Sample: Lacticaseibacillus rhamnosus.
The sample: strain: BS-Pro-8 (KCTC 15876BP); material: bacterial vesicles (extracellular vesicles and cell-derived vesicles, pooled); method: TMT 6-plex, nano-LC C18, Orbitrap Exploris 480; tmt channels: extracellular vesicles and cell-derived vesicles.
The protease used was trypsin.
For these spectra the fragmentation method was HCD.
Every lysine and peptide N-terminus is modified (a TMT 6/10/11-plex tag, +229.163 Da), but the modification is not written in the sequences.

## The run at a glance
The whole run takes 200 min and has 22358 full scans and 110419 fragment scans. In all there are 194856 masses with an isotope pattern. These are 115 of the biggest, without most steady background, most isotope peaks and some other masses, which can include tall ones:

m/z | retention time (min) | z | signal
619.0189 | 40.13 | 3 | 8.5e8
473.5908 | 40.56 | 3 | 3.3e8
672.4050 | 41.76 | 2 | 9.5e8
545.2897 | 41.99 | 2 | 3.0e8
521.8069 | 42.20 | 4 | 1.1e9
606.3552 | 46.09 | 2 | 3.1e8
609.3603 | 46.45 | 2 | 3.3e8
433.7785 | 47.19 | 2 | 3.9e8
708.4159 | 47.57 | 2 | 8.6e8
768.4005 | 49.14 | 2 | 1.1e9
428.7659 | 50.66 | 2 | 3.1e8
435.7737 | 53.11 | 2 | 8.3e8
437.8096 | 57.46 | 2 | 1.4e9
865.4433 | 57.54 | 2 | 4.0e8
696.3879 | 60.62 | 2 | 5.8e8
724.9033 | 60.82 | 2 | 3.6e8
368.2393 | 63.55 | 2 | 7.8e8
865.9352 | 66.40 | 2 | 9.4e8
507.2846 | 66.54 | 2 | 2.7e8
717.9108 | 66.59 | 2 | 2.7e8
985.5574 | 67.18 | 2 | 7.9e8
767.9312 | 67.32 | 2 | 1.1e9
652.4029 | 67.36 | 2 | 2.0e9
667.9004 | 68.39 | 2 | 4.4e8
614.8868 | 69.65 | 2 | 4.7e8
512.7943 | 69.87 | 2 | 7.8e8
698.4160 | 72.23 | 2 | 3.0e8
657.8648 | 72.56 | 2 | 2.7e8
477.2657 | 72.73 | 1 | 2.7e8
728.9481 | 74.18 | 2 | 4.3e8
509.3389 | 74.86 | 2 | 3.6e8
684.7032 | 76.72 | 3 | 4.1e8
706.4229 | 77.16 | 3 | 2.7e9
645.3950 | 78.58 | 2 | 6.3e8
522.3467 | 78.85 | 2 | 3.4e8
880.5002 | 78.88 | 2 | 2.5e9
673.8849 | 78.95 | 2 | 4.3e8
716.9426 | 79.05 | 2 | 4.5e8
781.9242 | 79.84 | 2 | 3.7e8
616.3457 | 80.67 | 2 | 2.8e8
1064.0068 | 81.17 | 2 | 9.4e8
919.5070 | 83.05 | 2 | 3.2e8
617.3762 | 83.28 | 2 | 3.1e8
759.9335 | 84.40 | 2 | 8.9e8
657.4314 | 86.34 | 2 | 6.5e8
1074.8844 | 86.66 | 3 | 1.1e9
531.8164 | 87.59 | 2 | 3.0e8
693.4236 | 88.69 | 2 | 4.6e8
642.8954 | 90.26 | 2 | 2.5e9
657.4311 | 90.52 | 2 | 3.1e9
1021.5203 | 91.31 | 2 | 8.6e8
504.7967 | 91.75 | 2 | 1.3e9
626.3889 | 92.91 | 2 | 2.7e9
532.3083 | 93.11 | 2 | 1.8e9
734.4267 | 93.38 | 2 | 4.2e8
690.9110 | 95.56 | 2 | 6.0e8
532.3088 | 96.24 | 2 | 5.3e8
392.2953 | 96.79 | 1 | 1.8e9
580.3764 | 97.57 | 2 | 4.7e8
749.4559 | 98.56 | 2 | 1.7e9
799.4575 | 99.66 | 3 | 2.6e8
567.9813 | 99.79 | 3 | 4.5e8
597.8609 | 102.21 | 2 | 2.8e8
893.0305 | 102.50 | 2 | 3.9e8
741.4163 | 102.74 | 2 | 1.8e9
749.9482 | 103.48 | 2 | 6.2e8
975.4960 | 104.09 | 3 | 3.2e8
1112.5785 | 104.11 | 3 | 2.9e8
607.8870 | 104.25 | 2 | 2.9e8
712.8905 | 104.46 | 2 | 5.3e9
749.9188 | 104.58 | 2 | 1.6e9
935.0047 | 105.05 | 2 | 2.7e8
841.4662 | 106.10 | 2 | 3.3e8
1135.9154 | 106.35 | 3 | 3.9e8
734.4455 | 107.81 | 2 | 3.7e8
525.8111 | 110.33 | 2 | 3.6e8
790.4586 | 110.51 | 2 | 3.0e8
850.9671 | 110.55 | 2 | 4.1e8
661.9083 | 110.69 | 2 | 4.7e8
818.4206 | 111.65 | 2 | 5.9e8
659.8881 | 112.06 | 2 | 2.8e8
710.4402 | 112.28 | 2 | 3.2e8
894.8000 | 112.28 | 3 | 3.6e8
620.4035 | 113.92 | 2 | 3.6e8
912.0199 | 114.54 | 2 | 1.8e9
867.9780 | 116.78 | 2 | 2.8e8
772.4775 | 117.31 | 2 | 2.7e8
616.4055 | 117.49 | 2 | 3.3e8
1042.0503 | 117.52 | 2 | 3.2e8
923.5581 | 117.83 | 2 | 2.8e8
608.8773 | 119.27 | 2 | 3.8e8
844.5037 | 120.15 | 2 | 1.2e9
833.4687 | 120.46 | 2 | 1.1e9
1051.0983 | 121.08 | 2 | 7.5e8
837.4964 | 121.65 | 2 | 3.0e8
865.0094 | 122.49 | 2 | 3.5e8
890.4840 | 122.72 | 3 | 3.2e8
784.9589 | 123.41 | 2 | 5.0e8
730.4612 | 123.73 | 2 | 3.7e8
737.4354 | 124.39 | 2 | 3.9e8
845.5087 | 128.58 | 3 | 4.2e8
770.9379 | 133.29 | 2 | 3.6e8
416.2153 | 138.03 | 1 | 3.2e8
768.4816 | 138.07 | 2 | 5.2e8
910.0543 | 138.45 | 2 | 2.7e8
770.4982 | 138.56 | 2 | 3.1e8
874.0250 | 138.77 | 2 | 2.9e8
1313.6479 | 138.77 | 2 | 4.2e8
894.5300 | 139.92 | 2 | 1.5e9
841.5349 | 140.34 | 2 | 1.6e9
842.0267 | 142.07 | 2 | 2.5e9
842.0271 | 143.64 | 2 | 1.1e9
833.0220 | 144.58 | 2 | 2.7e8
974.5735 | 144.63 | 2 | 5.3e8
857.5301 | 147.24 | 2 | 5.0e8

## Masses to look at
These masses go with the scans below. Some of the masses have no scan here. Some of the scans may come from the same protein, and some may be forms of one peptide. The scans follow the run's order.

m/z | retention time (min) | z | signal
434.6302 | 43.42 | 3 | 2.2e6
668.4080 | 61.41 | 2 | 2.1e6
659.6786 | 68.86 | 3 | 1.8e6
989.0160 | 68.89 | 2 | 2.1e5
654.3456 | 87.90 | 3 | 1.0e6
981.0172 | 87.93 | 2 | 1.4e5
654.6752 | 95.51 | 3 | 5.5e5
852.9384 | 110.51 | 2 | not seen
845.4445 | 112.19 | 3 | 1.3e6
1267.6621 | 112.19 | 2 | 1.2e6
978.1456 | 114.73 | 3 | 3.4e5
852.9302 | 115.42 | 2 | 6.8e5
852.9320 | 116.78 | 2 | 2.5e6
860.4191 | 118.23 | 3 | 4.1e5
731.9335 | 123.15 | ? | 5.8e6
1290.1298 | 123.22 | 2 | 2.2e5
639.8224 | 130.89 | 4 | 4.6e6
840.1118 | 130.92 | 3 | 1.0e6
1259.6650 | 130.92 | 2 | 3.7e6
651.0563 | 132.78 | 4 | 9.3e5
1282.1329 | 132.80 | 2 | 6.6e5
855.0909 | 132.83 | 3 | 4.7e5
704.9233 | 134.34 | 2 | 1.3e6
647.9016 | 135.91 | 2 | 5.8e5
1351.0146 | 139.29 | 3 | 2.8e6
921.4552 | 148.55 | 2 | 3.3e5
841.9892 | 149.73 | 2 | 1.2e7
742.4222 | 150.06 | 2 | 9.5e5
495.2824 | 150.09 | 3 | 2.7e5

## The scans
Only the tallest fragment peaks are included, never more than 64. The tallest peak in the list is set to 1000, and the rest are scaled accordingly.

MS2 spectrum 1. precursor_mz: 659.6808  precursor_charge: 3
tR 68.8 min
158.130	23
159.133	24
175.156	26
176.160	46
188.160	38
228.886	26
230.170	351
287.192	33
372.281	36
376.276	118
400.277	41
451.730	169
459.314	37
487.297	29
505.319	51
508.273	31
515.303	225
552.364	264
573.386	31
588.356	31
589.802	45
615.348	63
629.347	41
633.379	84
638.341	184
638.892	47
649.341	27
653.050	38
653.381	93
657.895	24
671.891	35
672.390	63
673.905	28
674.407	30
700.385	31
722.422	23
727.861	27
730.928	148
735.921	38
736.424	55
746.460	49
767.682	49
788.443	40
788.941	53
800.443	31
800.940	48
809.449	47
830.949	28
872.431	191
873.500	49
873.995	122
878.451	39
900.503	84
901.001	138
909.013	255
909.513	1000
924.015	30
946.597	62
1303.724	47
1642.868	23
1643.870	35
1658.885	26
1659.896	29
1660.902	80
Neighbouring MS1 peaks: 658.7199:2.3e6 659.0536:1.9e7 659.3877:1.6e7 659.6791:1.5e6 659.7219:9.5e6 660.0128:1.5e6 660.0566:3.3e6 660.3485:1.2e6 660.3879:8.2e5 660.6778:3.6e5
Peaks accounted for: 376.276 [y1], 451.730 [b6++], 508.273 [b7++], 589.802 [b8++], 727.861 [b10++], 459.314 [y2-CH4SO], 588.356 [y3-CH4SO], 638.341 [p-CH4SO+++], 230.170 [whole tag]
Best candidate: TREGNDLYFEM[+15.9949]K (confidence 0.90)
From: ATP synthase subunit beta (atpD, A0A171J9P8)
Probable second peptide in the scan: GIDNAGDKLQEK, 3+, precursor 659.05. Ions: 400.277 [b2], 505.319 [y2], 515.303 [b3], 629.347 [b4], 633.379 [y3], 700.385 [b5], 746.460 [y4], 872.431 [b7]

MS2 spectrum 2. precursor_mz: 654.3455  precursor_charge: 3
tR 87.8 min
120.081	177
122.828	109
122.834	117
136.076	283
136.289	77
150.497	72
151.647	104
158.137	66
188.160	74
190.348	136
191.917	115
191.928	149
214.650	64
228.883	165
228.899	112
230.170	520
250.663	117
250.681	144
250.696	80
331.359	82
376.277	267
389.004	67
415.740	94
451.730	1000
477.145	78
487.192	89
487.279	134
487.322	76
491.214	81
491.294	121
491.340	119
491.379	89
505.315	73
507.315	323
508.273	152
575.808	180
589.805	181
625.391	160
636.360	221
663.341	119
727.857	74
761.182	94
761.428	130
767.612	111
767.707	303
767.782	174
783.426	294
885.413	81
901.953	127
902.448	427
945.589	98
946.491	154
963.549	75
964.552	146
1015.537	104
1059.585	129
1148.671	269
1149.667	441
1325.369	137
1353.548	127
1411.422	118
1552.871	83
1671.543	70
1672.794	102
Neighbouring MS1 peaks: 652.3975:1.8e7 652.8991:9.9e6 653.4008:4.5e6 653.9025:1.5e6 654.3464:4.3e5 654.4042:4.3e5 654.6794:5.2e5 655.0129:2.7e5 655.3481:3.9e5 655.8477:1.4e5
Against scan 1, the neutral mass is about 16.01 Da lighter. Shared peaks include scan 1's b6++, b7++, b8++, b10++ and y1.
Peaks accounted for: 376.277 [y1], 507.315 [y2], 636.360 [y3], 783.426 [y4], 946.491 [y5], 1059.585 [y6], 487.322 [b2], 902.448 [b6], 451.730 [b6++], 1015.537 [b7], 508.273 [b7++], 589.805 [b8++], 663.341 [b9++], 727.857 [b10++], 120.081 [Imm-F], 136.076 [Imm-Y], 230.170 [whole tag]
Best candidate: TREGNDLYFEMK (confidence 0.99)
From: ATP synthase subunit beta (atpD, A0A171J9P8)

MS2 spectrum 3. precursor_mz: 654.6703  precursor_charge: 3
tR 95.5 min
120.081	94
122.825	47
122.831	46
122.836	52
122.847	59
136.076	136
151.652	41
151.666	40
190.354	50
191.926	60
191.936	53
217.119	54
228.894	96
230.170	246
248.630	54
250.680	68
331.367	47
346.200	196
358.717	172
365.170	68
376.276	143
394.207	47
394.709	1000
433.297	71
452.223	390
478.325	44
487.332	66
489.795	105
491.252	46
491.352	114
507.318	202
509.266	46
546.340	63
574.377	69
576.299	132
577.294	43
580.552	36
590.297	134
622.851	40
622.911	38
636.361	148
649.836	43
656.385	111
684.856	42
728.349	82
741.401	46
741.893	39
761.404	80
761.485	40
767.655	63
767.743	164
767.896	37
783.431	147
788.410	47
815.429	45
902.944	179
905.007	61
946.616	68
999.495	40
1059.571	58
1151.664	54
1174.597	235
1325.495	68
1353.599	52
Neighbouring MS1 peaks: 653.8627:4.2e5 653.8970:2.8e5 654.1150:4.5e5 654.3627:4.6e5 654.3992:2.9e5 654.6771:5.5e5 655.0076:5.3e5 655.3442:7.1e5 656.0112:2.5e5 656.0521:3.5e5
Relative to scan 2, the neutral mass is about 0.97 Da heavier. The peaks in common include scan 2's y1, y2, y3, y4 and y6. Moved by the same mass, divided by the ion's charge: scan 2's b6++ to 452.223, b8++ to 590.297, b10++ to 728.349.
Peaks accounted for: 376.276 [y1], 507.318 [y2], 636.361 [y3], 783.431 [y4], 1059.571 [y6], 1174.597 [y7], 788.410 [b5], 394.709 [b5++], 452.223 [b6++], 590.297 [b8++], 728.349 [b10++], 999.495 [b7-NH3], 120.081 [Imm-F], 136.076 [Imm-Y], 230.170 [whole tag]
Best candidate: TREGN[+0.9840]DLYFEMK (confidence 0.95)
From: ATP synthase subunit beta (atpD, A0A171J9P8)

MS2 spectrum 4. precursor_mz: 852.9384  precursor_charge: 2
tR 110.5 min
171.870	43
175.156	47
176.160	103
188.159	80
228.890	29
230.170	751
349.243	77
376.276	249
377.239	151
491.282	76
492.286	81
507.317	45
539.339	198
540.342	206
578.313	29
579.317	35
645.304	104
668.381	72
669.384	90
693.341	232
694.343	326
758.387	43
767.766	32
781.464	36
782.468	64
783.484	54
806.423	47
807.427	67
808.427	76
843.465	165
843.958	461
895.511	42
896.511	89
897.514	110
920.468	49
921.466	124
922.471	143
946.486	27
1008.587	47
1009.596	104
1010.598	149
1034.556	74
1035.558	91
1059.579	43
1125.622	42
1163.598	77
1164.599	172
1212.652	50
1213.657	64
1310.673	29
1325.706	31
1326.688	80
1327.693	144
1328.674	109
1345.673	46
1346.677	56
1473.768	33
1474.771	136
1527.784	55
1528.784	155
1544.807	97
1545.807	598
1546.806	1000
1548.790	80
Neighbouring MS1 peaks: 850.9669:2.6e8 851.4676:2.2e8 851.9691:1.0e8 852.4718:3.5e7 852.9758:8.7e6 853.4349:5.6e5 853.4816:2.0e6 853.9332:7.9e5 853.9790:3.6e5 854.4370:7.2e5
Peaks accounted for: 376.276 [y1], 507.317 [y2], 946.486 [y5], 1059.579 [y6], 1345.673 [y9], 645.304 [b4], 758.387 [b5], 921.466 [b6], 230.170 [whole tag], 922.471 [b6 isotope], 1346.677 [y9 isotope]
Best candidate: EGNDLYFEMK selected as M+1 (confidence 0.75) / another sequence or form (confidence 0.25)
From: ATP synthase subunit beta (atpD, A0A171J9P8), if the peptide is right

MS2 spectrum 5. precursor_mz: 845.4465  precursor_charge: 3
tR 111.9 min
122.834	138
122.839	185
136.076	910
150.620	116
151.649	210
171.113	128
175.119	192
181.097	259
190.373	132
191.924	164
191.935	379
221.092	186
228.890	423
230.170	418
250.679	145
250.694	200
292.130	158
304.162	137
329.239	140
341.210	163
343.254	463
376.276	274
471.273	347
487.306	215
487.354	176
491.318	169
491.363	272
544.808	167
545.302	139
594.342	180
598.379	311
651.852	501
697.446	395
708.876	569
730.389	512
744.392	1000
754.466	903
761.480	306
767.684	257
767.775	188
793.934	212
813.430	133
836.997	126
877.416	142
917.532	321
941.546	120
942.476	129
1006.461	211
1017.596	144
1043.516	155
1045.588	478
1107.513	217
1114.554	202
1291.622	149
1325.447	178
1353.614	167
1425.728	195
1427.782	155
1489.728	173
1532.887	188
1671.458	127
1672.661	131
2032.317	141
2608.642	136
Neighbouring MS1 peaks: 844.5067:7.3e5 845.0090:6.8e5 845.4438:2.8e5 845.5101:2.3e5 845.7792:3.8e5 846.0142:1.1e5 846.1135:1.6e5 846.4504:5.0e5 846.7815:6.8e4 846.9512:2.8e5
Peaks accounted for: 175.119 [y1], 304.162 [y2], 545.302 [y4], 730.389 [y6], 877.416 [y7], 1006.461 [y8], 1107.513 [y9], 1291.622 [y11], 1489.728 [y13], 343.254 [b1], 598.379 [b4], 697.446 [b5], 754.466 [b6], 917.532 [b7], 1045.588 [b8], 1043.516 [y9-CH4SO], 1114.554 [y10-CH4SO], 1425.728 [y13-CH4SO], 1017.596 [a8], 136.076 [Imm-Y], 230.170 [whole tag]
Best candidate: IPSAVGYQPTLATEM[+15.9949]GQLQER (confidence 0.99)
From: ATP synthase subunit beta (atpD, A0A171J9P8)

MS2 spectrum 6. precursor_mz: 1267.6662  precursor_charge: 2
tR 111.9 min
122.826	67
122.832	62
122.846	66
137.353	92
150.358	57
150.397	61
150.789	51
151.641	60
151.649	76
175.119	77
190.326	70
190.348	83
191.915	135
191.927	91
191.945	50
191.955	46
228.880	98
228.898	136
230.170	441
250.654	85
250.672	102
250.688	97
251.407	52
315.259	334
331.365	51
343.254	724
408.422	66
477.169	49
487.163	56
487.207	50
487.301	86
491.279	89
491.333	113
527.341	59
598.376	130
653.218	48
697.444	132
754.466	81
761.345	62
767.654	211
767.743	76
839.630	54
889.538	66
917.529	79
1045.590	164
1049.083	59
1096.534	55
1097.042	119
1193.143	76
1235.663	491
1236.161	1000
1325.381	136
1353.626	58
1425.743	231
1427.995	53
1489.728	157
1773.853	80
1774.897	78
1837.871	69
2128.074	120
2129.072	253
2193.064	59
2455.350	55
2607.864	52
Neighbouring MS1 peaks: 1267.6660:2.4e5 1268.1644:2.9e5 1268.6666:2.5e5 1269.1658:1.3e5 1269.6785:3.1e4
Same neutral mass as scan 5, at another charge and at about the same time. Recurring here: that scan's b1, b4, b5, b6, b7, b8, y1 and y13.
Peaks accounted for: 175.119 [y1], 1489.728 [y13], 1837.871 [y16], 1096.534 [y20++], 343.254 [b1], 527.341 [b3], 598.376 [b4], 697.444 [b5], 754.466 [b6], 917.529 [b7], 1045.590 [b8], 2128.074 [y20-CH4SO], 315.259 [a1], 889.538 [a7], 1235.663 [p-CH4SO++], 230.170 [whole tag], 1097.042 [y20++ isotope], 1236.161 [p-CH4SO++ isotope], 2129.072 [y20-CH4SO isotope]
Best candidate: IPSAVGYQPTLATEM[+15.9949]GQLQER (confidence 0.90)
From: ATP synthase subunit beta (atpD, A0A171J9P8)

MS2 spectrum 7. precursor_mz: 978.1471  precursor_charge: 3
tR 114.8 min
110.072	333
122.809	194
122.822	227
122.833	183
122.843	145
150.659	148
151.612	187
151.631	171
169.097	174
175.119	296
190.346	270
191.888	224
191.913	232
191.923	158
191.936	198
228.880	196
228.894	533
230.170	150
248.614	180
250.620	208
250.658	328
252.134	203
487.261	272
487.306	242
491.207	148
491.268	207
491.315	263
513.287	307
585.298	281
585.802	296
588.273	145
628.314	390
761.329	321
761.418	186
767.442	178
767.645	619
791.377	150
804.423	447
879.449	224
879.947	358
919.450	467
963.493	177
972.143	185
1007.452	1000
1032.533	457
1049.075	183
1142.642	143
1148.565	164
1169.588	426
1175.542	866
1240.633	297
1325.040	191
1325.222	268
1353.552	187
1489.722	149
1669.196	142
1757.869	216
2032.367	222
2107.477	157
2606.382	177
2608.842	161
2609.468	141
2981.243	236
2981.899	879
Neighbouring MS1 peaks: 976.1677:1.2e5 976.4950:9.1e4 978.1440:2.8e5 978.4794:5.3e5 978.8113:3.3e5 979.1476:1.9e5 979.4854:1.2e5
Peaks accounted for: 175.119 [y1], 804.423 [y7], 919.450 [y8], 1032.533 [y9], 1169.588 [y10], 585.298 [y10++], 1240.633 [y11], 1757.869 [y16], 879.449 [y16++], 963.493 [y18++], 513.287 [b3], 628.314 [b4], 791.377 [b5], 1007.452 [b7], 1175.542 [b9], 972.143 [p-H2O+++], 110.072 [Imm-H], 230.170 [whole tag], 585.802 [y10++ isotope], 879.947 [y16++ isotope]
Best candidate: PADDYTDPAPATTFAHLDATTNLER (confidence 0.90)
From: ATP synthase subunit beta (atpD, A0A171J9P8)

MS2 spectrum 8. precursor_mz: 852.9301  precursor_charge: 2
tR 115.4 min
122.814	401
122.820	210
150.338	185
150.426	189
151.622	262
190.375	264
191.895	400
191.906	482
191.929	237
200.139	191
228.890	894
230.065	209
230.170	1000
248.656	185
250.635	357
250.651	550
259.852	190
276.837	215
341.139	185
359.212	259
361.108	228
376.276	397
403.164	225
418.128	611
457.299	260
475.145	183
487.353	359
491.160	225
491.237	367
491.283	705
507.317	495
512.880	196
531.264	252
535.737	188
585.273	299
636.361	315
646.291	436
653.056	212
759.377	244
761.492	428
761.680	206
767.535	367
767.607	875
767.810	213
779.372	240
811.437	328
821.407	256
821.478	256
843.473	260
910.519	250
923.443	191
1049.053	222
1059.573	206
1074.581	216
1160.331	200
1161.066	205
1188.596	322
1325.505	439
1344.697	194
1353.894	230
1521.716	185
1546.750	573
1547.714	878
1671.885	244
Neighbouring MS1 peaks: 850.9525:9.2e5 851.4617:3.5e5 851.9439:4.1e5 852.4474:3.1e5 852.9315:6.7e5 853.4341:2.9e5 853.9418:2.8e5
Relative to scan 3, the neutral mass is about 257.14 Da lighter. Shared peaks include that scan's y1, y2, y3 and y6. Shifted by that mass: scan 3's b5 to 531.264 (b3 here).
Peaks accounted for: 376.276 [y1], 507.317 [y2], 636.361 [y3], 1059.573 [y6], 359.212 [b1], 531.264 [b3], 646.291 [b4], 759.377 [b5], 230.170 [whole tag]
Best candidate: EGN[+0.9840]DLYFEMK (confidence 0.85) / another sequence or form (confidence 0.15)
From: ATP synthase subunit beta (atpD, A0A171J9P8)

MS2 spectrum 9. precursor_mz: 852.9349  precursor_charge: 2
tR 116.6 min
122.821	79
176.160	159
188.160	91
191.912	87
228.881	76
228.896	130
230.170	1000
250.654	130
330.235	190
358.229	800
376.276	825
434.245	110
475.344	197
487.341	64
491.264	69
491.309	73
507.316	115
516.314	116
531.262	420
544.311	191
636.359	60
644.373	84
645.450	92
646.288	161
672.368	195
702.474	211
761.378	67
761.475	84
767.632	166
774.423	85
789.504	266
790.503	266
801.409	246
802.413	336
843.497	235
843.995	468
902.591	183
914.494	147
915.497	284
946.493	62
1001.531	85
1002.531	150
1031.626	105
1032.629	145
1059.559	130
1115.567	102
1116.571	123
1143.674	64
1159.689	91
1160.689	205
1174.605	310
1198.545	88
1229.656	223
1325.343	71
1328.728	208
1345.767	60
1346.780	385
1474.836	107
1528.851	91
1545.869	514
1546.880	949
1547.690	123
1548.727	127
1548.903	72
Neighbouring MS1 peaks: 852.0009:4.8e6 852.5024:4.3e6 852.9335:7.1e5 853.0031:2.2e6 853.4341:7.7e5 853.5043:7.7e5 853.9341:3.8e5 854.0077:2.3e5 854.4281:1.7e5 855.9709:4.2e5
The same precursor as scan 8. The peaks in common include scan 8's b3, b4, y1, y2 and y3.
Peaks accounted for: 376.276 [y1], 507.316 [y2], 636.359 [y3], 946.493 [y5], 1174.605 [y7], 531.262 [b3], 646.288 [b4], 1198.545 [b8], 230.170 [whole tag]
Best candidate: EGN[+0.9840]DLYFEMK (confidence 0.98)
From: ATP synthase subunit beta (atpD, A0A171J9P8)

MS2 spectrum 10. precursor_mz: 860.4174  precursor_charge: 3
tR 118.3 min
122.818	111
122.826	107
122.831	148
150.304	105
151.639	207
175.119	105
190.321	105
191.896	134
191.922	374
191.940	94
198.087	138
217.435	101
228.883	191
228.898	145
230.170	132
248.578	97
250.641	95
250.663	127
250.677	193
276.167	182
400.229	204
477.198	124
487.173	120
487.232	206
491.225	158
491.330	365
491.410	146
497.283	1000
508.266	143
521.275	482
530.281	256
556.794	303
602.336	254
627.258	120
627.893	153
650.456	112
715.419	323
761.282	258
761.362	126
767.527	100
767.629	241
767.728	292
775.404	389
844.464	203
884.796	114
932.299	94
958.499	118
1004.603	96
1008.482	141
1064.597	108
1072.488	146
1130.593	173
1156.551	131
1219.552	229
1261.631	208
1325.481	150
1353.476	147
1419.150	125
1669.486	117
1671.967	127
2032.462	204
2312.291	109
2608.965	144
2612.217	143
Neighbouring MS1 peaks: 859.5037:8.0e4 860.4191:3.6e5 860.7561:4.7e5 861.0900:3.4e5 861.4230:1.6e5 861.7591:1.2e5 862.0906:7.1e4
Peaks accounted for: 175.119 [y1], 400.229 [y4], 497.283 [y5], 1072.488 [y10], 1219.552 [y11], 602.336 [b4], 715.419 [b5], 844.464 [b6], 958.499 [b7], 1130.593 [b9], 1261.631 [b10], 1008.482 [y10-CH4SO], 230.170 [whole tag]
Best candidate: ESGVLENTAMVFGQM[+15.9949]NEPPGAR (confidence 0.99)
From: ATP synthase subunit beta (atpD, A0A171J9P8)

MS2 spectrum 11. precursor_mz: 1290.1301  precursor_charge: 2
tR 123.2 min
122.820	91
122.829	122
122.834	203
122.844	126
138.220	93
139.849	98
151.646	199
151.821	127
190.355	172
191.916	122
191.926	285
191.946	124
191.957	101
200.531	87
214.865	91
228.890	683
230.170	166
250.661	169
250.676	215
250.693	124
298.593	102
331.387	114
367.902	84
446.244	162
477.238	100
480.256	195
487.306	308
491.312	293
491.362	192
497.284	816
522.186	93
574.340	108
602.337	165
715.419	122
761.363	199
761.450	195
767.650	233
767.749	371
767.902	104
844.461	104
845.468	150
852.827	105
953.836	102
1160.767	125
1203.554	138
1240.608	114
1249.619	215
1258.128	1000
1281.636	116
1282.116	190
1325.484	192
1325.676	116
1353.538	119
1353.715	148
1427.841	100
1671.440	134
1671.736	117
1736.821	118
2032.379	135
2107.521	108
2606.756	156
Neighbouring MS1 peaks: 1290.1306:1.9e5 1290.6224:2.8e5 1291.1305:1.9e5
Same neutral mass as scan 10, at another charge, but 5 min later. A modification may sit on another residue here, which would move the fragments between the two sites. The peaks in common include scan 10's b4, b5, b6 and y5.
Peaks accounted for: 497.284 [y5], 1203.554 [y11], 446.244 [b2], 602.337 [b4], 715.419 [b5], 844.461 [b6], 480.256 [y5-NH3], 574.340 [a4], 1258.128 [p-CH4SO++], 230.170 [whole tag]
Best candidate: ESGVLENTAM[+15.9949]VFGQMNEPPGAR (confidence 0.85) / another sequence or form (confidence 0.15)
From: ATP synthase subunit beta (atpD, A0A171J9P8)

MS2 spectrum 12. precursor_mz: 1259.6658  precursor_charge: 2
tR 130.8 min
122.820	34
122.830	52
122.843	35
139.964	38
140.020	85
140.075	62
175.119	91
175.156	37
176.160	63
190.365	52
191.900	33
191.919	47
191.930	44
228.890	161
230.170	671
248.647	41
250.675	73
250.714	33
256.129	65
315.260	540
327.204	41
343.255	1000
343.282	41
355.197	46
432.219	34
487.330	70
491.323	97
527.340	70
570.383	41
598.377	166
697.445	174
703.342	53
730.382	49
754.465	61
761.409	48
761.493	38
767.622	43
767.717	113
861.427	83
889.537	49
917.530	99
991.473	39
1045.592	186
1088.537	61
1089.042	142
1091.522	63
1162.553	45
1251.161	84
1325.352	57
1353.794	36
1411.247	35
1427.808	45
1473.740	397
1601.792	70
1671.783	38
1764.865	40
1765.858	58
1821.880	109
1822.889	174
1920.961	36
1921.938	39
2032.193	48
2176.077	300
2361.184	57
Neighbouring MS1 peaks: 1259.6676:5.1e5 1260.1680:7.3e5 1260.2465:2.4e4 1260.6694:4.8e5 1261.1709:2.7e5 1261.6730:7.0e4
Compared with scan 5, this peptide measures about 16.00 Da lighter. Recurring here: that scan's b1, b4, b5, b6, b7, b8, y1 and y6. Shifted by that mass: that scan's y7 to 861.427, y9 to 1091.522, y13 to 1473.740.
Peaks accounted for: 175.119 [y1], 432.219 [y3], 730.382 [y6], 861.427 [y7], 1091.522 [y9], 1162.553 [y10], 1473.740 [y13], 1601.792 [y14], 1764.865 [y15], 1821.880 [y16], 1920.961 [y17], 2176.077 [y20], 1088.537 [y20++], 343.255 [b1], 527.340 [b3], 598.377 [b4], 697.445 [b5], 754.465 [b6], 917.530 [b7], 1045.592 [b8], 1427.808 [b12], 315.260 [a1], 570.383 [a4], 889.537 [a7], 1251.161 [p-NH3++], 256.129 [PSA internal], 355.197 [PSAV internal], 230.170 [whole tag], 1089.042 [y20++ isotope], 1765.858 [y15 isotope], 1822.889 [y16 isotope]
Best candidate: IPSAVGYQPTLATEMGQLQER (confidence 0.99)
From: ATP synthase subunit beta (atpD, A0A171J9P8)

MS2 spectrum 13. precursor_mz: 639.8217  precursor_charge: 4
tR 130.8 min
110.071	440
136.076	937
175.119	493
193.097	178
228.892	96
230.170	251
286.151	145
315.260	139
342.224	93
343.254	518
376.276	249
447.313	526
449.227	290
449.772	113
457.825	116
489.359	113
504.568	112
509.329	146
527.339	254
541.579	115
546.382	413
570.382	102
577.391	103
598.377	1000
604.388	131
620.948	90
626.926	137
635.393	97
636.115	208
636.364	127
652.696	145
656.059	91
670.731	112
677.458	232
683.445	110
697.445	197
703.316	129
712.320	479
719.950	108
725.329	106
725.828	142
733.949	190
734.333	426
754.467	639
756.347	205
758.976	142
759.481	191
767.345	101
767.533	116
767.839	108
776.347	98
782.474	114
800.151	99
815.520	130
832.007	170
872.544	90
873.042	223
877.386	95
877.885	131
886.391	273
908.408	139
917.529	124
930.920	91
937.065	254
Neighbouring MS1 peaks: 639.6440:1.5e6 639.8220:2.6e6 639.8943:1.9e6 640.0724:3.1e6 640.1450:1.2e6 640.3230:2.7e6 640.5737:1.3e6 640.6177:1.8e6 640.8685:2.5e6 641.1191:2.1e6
Peaks accounted for: 175.119 [y1], 756.347 [y13++], 343.254 [b1], 527.339 [b3], 598.377 [b4], 697.445 [b5], 754.467 [b6], 917.529 [b7], 286.151 [y2-H2O], 509.329 [b3-H2O], 315.260 [a1], 570.382 [a4], 136.076 [Imm-Y], 230.170 [whole tag]
Best candidate: IPSAVGYQPTLATEMGQLQER with a calcium ion in place of two protons (+37.947 Da) (unlocalised) (confidence 0.40) / another sequence or form (confidence 0.60)
From: ATP synthase subunit beta (atpD, A0A171J9P8), if the peptide is right

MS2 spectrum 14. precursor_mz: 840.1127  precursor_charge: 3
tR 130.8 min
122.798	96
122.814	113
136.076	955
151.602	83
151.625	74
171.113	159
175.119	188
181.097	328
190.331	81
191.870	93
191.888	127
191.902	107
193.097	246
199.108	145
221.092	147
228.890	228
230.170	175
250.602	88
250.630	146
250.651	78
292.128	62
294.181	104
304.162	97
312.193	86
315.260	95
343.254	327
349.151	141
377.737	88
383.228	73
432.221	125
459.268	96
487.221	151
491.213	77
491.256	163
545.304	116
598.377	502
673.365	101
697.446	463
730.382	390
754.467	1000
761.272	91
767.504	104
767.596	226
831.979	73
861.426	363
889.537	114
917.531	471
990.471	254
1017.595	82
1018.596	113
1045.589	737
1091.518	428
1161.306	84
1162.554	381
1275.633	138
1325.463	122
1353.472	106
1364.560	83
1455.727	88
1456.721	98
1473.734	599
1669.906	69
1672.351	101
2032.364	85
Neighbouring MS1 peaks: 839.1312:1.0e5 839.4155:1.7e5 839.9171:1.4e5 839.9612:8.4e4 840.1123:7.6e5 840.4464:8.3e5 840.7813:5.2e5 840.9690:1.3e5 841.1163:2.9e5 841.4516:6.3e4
The same neutral mass as scan 12, at another charge and at about the same time. Shared peaks include scan 12's b8, y1, y3, y6, y7, y9, y10 and y13.
Peaks accounted for: 175.119 [y1], 304.162 [y2], 432.221 [y3], 545.304 [y4], 673.365 [y5], 730.382 [y6], 861.426 [y7], 990.471 [y8], 1091.518 [y9], 1162.554 [y10], 1275.633 [y11], 1473.734 [y13], 343.254 [b1], 598.377 [b4], 697.446 [b5], 754.467 [b6], 917.531 [b7], 1045.589 [b8], 487.221 [y8-NH3++], 1455.727 [y13-H2O], 1456.721 [y13-NH3], 315.260 [a1], 889.537 [a7], 1017.595 [a8], 171.113 [AV internal], 181.097 [PT-H2O internal], 193.097 [GY-CO internal], 199.108 [PT internal], 221.092 [GY internal], 292.128 [YQ internal], 294.181 [PTL-H2O internal], 312.193 [PTL internal], 349.151 [GYQ internal], 383.228 [PTLA internal], 136.076 [Imm-Y], 230.170 [whole tag]
Best candidate: IPSAVGYQPTLATEMGQLQER (confidence 0.99)
From: ATP synthase subunit beta (atpD, A0A171J9P8)

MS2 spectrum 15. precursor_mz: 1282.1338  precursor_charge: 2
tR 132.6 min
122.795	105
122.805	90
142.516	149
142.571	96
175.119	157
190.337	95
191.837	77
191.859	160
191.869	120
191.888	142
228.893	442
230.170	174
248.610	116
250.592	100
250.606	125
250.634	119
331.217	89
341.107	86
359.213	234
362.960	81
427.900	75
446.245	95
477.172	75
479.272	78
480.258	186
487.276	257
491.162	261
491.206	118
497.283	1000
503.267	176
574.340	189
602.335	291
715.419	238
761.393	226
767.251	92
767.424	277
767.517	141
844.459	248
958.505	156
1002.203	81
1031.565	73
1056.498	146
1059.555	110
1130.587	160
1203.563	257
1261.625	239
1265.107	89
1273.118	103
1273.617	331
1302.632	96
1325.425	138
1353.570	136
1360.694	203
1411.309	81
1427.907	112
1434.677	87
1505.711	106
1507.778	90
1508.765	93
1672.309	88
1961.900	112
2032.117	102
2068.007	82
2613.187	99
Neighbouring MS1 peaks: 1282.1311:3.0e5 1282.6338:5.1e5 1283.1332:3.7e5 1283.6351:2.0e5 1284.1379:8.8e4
Relative to scan 10, the neutral mass is about 15.98 Da lighter. Shared peaks include scan 10's b4, b5, b6, b7, b9, b10, y1 and y5. Moved by the same mass: scan 10's y10 to 1056.498, y11 to 1203.563.
Peaks accounted for: 175.119 [y1], 497.283 [y5], 1056.498 [y10], 1203.563 [y11], 1302.632 [y12], 1961.900 [y18], 359.213 [b1], 446.245 [b2], 503.267 [b3], 602.335 [b4], 715.419 [b5], 844.459 [b6], 958.505 [b7], 1059.555 [b8], 1130.587 [b9], 1261.625 [b10], 1360.694 [b11], 1507.778 [b12], 480.258 [y5-NH3], 331.217 [a1], 574.340 [a4], 1273.118 [p-H2O++], 1273.617 [p-NH3++], 230.170 [whole tag]
Best candidate: ESGVLENTAMVFGQMNEPPGAR (confidence 0.99)
From: ATP synthase subunit beta (atpD, A0A171J9P8)

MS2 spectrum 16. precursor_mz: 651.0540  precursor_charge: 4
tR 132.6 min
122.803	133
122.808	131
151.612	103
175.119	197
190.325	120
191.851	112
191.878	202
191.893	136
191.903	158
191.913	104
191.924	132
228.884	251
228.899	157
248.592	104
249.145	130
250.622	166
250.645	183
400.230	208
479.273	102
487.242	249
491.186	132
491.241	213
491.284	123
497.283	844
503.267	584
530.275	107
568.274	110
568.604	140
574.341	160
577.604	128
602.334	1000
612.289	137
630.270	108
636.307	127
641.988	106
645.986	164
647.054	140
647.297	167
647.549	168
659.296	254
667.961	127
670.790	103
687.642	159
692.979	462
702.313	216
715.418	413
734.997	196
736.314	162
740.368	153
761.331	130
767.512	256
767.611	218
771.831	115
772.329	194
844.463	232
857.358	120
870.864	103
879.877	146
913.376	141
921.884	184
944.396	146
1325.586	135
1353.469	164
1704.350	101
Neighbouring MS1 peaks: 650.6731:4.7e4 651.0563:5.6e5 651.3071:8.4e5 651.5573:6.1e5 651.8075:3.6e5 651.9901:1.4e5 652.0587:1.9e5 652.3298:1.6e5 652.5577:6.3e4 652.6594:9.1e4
Peaks accounted for: 175.119 [y1], 400.230 [y4], 497.283 [y5], 249.145 [y5++], 670.790 [y12++], 736.314 [y13++], 771.831 [y14++], 503.267 [b3], 602.334 [b4], 715.418 [b5], 844.463 [b6], 870.864 [y16-NH3++], 574.341 [a4], 772.329 [y14++ isotope]
Best candidate: ESGVLENTAMVFGQMNEPPGAR with a calcium ion in place of two protons (+37.947 Da) (unlocalised) (confidence 0.40) / another sequence or form (confidence 0.60)
From: ATP synthase subunit beta (atpD, A0A171J9P8), if the peptide is right

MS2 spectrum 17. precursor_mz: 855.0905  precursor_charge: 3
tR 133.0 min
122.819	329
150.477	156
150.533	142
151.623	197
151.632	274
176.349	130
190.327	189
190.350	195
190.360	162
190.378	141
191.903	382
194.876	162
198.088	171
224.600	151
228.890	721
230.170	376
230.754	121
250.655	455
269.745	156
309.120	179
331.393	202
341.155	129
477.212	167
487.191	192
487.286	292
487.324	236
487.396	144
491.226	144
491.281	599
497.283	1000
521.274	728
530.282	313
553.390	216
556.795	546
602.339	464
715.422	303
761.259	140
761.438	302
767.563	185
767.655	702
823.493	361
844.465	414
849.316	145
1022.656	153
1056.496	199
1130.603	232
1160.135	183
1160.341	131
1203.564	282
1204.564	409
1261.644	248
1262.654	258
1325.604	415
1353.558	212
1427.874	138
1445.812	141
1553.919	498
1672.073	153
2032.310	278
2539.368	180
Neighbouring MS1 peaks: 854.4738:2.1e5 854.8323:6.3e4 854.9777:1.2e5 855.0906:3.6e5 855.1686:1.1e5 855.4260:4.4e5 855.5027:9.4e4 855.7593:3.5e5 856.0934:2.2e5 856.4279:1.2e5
Same neutral mass as scan 15, at another charge and at about the same time. Recurring here: scan 15's b4, b5, b6, b9, b10, y5, y10 and y11.
Peaks accounted for: 497.283 [y5], 1056.496 [y10], 1203.564 [y11], 602.339 [b4], 715.422 [b5], 844.465 [b6], 1130.603 [b9], 1261.644 [b10], 230.170 [whole tag], 1204.564 [y11 isotope], 1262.654 [b10 isotope]
Best candidate: ESGVLENTAMVFGQMNEPPGAR (confidence 0.90)
From: ATP synthase subunit beta (atpD, A0A171J9P8)

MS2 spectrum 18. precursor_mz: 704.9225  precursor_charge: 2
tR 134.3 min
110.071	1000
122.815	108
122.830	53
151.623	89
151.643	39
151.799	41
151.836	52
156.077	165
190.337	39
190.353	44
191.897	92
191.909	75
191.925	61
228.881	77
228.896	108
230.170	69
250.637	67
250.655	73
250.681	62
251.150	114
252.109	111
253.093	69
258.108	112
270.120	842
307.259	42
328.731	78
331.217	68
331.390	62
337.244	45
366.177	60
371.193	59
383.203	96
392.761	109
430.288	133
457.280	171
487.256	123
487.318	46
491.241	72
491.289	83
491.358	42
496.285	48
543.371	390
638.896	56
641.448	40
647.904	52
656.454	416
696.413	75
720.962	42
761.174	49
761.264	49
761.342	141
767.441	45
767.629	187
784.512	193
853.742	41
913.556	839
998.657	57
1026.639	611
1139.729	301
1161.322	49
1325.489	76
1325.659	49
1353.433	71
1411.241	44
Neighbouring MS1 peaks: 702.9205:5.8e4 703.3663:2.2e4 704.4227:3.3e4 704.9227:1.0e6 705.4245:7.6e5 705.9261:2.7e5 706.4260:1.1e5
Peaks accounted for: 270.120 [y2], 383.203 [y3], 496.285 [y4], 331.217 [b1], 430.288 [b2], 543.371 [b3], 656.454 [b4], 784.512 [b5], 913.556 [b6], 1026.639 [b7], 1139.729 [b8], 638.896 [b9++], 252.109 [y2-H2O], 253.093 [y2-NH3], 366.177 [y3-NH3], 696.413 [p-NH3++], 251.150 [IH internal], 258.108 [QE internal], 371.193 [IQE internal], 110.071 [Imm-H], 230.170 [whole tag]
Best candidate: TVLIQELIHN (confidence 0.99)
From: ATP synthase subunit beta (atpD, A0A171J9P8)

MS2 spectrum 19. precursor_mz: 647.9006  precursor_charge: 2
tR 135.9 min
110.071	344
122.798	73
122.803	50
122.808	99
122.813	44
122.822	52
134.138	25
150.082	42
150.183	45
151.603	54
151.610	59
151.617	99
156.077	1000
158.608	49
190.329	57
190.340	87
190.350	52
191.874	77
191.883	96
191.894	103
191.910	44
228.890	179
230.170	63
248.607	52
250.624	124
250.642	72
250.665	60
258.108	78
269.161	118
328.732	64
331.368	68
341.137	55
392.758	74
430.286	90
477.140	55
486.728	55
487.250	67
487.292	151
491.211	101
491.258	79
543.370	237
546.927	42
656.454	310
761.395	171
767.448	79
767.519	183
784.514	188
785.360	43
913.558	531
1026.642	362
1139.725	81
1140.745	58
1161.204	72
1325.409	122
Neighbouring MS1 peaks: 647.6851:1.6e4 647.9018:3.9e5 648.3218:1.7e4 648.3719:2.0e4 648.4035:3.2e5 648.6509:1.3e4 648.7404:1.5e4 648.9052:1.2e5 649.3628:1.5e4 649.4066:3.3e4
Compared with scan 18, the neutral mass is about 114.04 Da lighter. Shared peaks include scan 18's b2, b3, b4, b5, b6, b7 and b8. Shifted by that mass: that scan's y2 to 156.077 (y1 here), y3 to 269.161 (y2 here).
Peaks accounted for: 156.077 [y1], 269.161 [y2], 430.286 [b2], 543.370 [b3], 656.454 [b4], 784.514 [b5], 913.558 [b6], 1026.642 [b7], 1139.725 [b8], 258.108 [QE internal], 110.071 [Imm-H], 230.170 [whole tag]
Best candidate: TVLIQELIH (confidence 0.99)
From: ATP synthase subunit beta (atpD, A0A171J9P8)

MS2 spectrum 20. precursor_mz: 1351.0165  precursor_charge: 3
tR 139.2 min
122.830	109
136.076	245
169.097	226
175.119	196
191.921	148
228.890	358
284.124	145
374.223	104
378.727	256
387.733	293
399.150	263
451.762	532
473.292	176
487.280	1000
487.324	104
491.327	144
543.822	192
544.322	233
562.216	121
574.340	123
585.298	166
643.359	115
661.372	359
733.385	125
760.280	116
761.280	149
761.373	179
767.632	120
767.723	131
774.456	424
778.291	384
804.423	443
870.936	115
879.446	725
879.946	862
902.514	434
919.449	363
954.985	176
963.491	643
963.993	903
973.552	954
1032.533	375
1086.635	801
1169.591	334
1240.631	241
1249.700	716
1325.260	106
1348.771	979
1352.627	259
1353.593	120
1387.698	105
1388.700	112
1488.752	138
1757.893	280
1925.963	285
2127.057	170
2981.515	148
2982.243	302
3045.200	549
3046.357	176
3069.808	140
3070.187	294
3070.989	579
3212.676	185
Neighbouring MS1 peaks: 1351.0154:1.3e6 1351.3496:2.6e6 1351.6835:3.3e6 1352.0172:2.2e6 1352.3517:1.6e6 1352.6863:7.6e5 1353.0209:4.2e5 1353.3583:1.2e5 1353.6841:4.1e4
Against scan 7, this peptide measures about 1118.61 Da heavier. Shared peaks include that scan's y8, y9, y10, y10++, y11, y16, y16++ and y18++.
Peaks accounted for: 175.119 [y1], 733.385 [y6], 804.423 [y7], 919.449 [y8], 1032.533 [y9], 1169.591 [y10], 585.298 [y10++], 1240.631 [y11], 1387.698 [y12], 1488.752 [y13], 1757.893 [y16], 879.446 [y16++], 1925.963 [y18], 963.491 [y18++], 374.223 [b2], 473.292 [b3], 574.340 [b4], 661.372 [b5], 774.456 [b6], 902.514 [b7], 973.552 [b8], 1086.635 [b9], 1249.700 [b10], 1348.771 [b11], 870.936 [y16-NH3++], 954.985 [y18-NH3++], 643.359 [b5-H2O], 169.097 [PA internal], 284.124 [PAD internal], 399.150 [PADD internal], 562.216 [PADDY internal], 136.076 [Imm-Y], 879.946 [y16++ isotope], 963.993 [y18++ isotope], 1388.700 [y12 isotope]
Best candidate: GSVTSIQAIYVPADDYTDPAPATTFAHLDATTNLER (confidence 0.99)
From: ATP synthase subunit beta (atpD, A0A171J9P8)

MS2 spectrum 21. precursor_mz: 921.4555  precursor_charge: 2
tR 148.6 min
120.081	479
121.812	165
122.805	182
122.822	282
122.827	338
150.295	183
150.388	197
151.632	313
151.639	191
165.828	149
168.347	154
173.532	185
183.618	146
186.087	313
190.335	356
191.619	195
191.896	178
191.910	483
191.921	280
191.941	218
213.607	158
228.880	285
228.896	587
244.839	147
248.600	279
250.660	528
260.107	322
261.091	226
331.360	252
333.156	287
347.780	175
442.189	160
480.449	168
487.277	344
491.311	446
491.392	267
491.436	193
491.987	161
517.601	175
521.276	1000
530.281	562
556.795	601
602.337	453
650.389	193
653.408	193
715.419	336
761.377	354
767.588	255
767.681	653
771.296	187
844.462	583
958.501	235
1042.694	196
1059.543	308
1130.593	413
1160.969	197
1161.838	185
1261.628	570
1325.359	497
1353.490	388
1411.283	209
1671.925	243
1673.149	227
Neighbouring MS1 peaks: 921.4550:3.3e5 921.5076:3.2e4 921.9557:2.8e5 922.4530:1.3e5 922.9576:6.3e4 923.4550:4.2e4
Compared with scan 17, the neutral mass is about 721.35 Da lighter. The peaks in common include that scan's b4, b5, b6, b9 and b10.
Peaks accounted for: 602.337 [b4], 715.419 [b5], 844.462 [b6], 958.501 [b7], 1059.543 [b8], 1130.593 [b9], 1261.628 [b10], 260.107 [y2-H2O], 261.091 [y2-NH3], 120.081 [Imm-F]
Best candidate: ESGVLENTAMVFGQM (confidence 0.99)
From: ATP synthase subunit beta (atpD, A0A171J9P8)

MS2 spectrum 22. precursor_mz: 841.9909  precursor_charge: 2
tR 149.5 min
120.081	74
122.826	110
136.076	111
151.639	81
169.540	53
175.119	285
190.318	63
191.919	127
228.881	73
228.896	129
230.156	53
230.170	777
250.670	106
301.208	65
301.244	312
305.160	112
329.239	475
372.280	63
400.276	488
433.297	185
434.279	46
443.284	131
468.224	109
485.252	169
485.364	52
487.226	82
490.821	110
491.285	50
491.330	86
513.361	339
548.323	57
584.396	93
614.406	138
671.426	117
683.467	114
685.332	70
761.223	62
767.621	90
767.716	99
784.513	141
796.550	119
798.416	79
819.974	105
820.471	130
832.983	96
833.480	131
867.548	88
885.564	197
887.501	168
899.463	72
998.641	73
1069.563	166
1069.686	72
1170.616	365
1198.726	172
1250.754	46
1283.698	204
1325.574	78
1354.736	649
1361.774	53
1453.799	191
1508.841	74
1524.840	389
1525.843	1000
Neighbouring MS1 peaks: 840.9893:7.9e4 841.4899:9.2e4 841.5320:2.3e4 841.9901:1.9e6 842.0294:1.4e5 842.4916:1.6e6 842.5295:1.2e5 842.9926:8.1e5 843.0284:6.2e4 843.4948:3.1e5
Peaks accounted for: 175.119 [y1], 485.252 [y3], 685.332 [y5], 798.416 [y6], 899.463 [y7], 1069.563 [y9], 1170.616 [y10], 1283.698 [y11], 1354.736 [y12], 329.239 [b1], 400.276 [b2], 513.361 [b3], 614.406 [b4], 671.426 [b5], 784.513 [b6], 885.564 [b7], 998.641 [b8], 1069.686 [b9], 1198.726 [b10], 1361.774 [b11], 1508.841 [b12], 305.160 [y2-NH3], 468.224 [y3-NH3], 867.548 [b7-H2O], 301.244 [a1], 372.280 [a2], 485.364 [a3], 832.983 [p-H2O++], 833.480 [p-NH3++], 120.081 [Imm-F], 136.076 [Imm-Y], 230.170 [whole tag]
Best candidate: VALTGLTIAEYFR (confidence 0.99)
From: ATP synthase subunit beta (atpD, A0A171J9P8)

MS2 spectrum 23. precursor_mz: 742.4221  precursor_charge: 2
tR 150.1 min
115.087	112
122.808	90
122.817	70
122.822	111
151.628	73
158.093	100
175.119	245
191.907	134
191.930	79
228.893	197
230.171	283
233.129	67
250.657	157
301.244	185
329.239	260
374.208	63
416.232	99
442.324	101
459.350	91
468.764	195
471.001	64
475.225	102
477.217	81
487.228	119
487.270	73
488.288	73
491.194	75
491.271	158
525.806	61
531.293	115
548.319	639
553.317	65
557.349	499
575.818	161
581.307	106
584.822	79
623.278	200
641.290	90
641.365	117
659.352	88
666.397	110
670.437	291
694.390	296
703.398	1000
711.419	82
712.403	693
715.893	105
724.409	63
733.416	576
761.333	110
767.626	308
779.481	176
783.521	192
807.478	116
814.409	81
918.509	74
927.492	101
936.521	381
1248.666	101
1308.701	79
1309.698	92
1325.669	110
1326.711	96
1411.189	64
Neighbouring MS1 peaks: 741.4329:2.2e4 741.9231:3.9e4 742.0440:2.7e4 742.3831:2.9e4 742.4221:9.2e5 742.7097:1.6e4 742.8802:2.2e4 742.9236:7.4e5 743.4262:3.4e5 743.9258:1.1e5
Peaks accounted for: 175.119 [y1], 548.319 [y4], 814.409 [y6], 927.492 [y7], 329.239 [b1], 442.324 [b2], 557.349 [b3], 670.437 [b4], 783.521 [b5], 936.521 [b6], 158.093 [y1-NH3], 531.293 [y4-NH3], 918.509 [b6-H2O], 301.244 [a1], 733.416 [p-H2O++], 374.208 [PYL internal], 230.171 [whole tag]
Best candidate: VIDLLEPYLR with an aluminium ion in place of three protons (+23.958 Da); the site is not settled (confidence 0.90)
From: ATP synthase subunit beta (atpD, A0A171J9P8)

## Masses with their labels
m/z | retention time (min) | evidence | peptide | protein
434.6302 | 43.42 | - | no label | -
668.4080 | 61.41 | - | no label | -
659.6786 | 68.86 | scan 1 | TREGNDLYFEM[+15.9949]K | atpD
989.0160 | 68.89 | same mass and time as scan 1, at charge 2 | TREGNDLYFEM[+15.9949]K | atpD
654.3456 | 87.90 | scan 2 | TREGNDLYFEMK | atpD
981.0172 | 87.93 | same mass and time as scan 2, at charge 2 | TREGNDLYFEMK | atpD
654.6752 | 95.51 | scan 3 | TREGN[+0.9840]DLYFEMK | atpD
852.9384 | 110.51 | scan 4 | EGNDLYFEMK selected as M+1 (uncertain) | atpD, if the peptide is right
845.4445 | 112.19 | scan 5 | IPSAVGYQPTLATEM[+15.9949]GQLQER | atpD
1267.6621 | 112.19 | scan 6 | IPSAVGYQPTLATEM[+15.9949]GQLQER | atpD
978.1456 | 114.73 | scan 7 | PADDYTDPAPATTFAHLDATTNLER | atpD
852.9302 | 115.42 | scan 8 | EGN[+0.9840]DLYFEMK | atpD
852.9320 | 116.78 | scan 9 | EGN[+0.9840]DLYFEMK | atpD
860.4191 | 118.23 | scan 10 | ESGVLENTAMVFGQM[+15.9949]NEPPGAR | atpD
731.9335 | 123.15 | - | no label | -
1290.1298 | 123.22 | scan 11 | ESGVLENTAM[+15.9949]VFGQMNEPPGAR | atpD
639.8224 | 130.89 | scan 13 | IPSAVGYQPTLATEMGQLQER, carrying a calcium ion in place of two protons (+37.947 Da) at an undetermined site (only a guess) | atpD, if the peptide is right
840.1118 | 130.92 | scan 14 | IPSAVGYQPTLATEMGQLQER | atpD
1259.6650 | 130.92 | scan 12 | IPSAVGYQPTLATEMGQLQER | atpD
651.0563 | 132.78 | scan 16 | ESGVLENTAMVFGQMNEPPGAR with a calcium ion in place of two protons (+37.947 Da) (unlocalised) (only a guess) | atpD, if the peptide is right
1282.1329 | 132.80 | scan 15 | ESGVLENTAMVFGQMNEPPGAR | atpD
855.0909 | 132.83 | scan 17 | ESGVLENTAMVFGQMNEPPGAR | atpD
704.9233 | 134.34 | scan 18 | TVLIQELIHN | atpD
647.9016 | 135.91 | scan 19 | TVLIQELIH | atpD
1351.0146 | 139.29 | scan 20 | GSVTSIQAIYVPADDYTDPAPATTFAHLDATTNLER | atpD
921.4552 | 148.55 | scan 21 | ESGVLENTAMVFGQM | atpD
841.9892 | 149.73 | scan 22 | VALTGLTIAEYFR | atpD
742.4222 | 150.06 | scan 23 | VIDLLEPYLR with an aluminium ion in place of three protons (+23.958 Da) (unlocalised) | atpD
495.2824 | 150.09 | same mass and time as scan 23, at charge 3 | VIDLLEPYLR with an aluminium ion in place of three protons (+23.958 Da) (unlocalised) | atpD

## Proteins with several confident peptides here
- Scans 1, 2, 3, 5, 6, 7, 8, 9, 10, 11, 12, 14, 15, 17, 18, 19, 20, 21, 22 and 23: 11 peptides of ATP synthase subunit beta (atpD, A0A171J9P8). These scans cover residues 138-147, 162-171, 189-222, 225-237, 268-288 and 295-330 of its 488 residues. Scans 4, 13 and 16 may belong here too.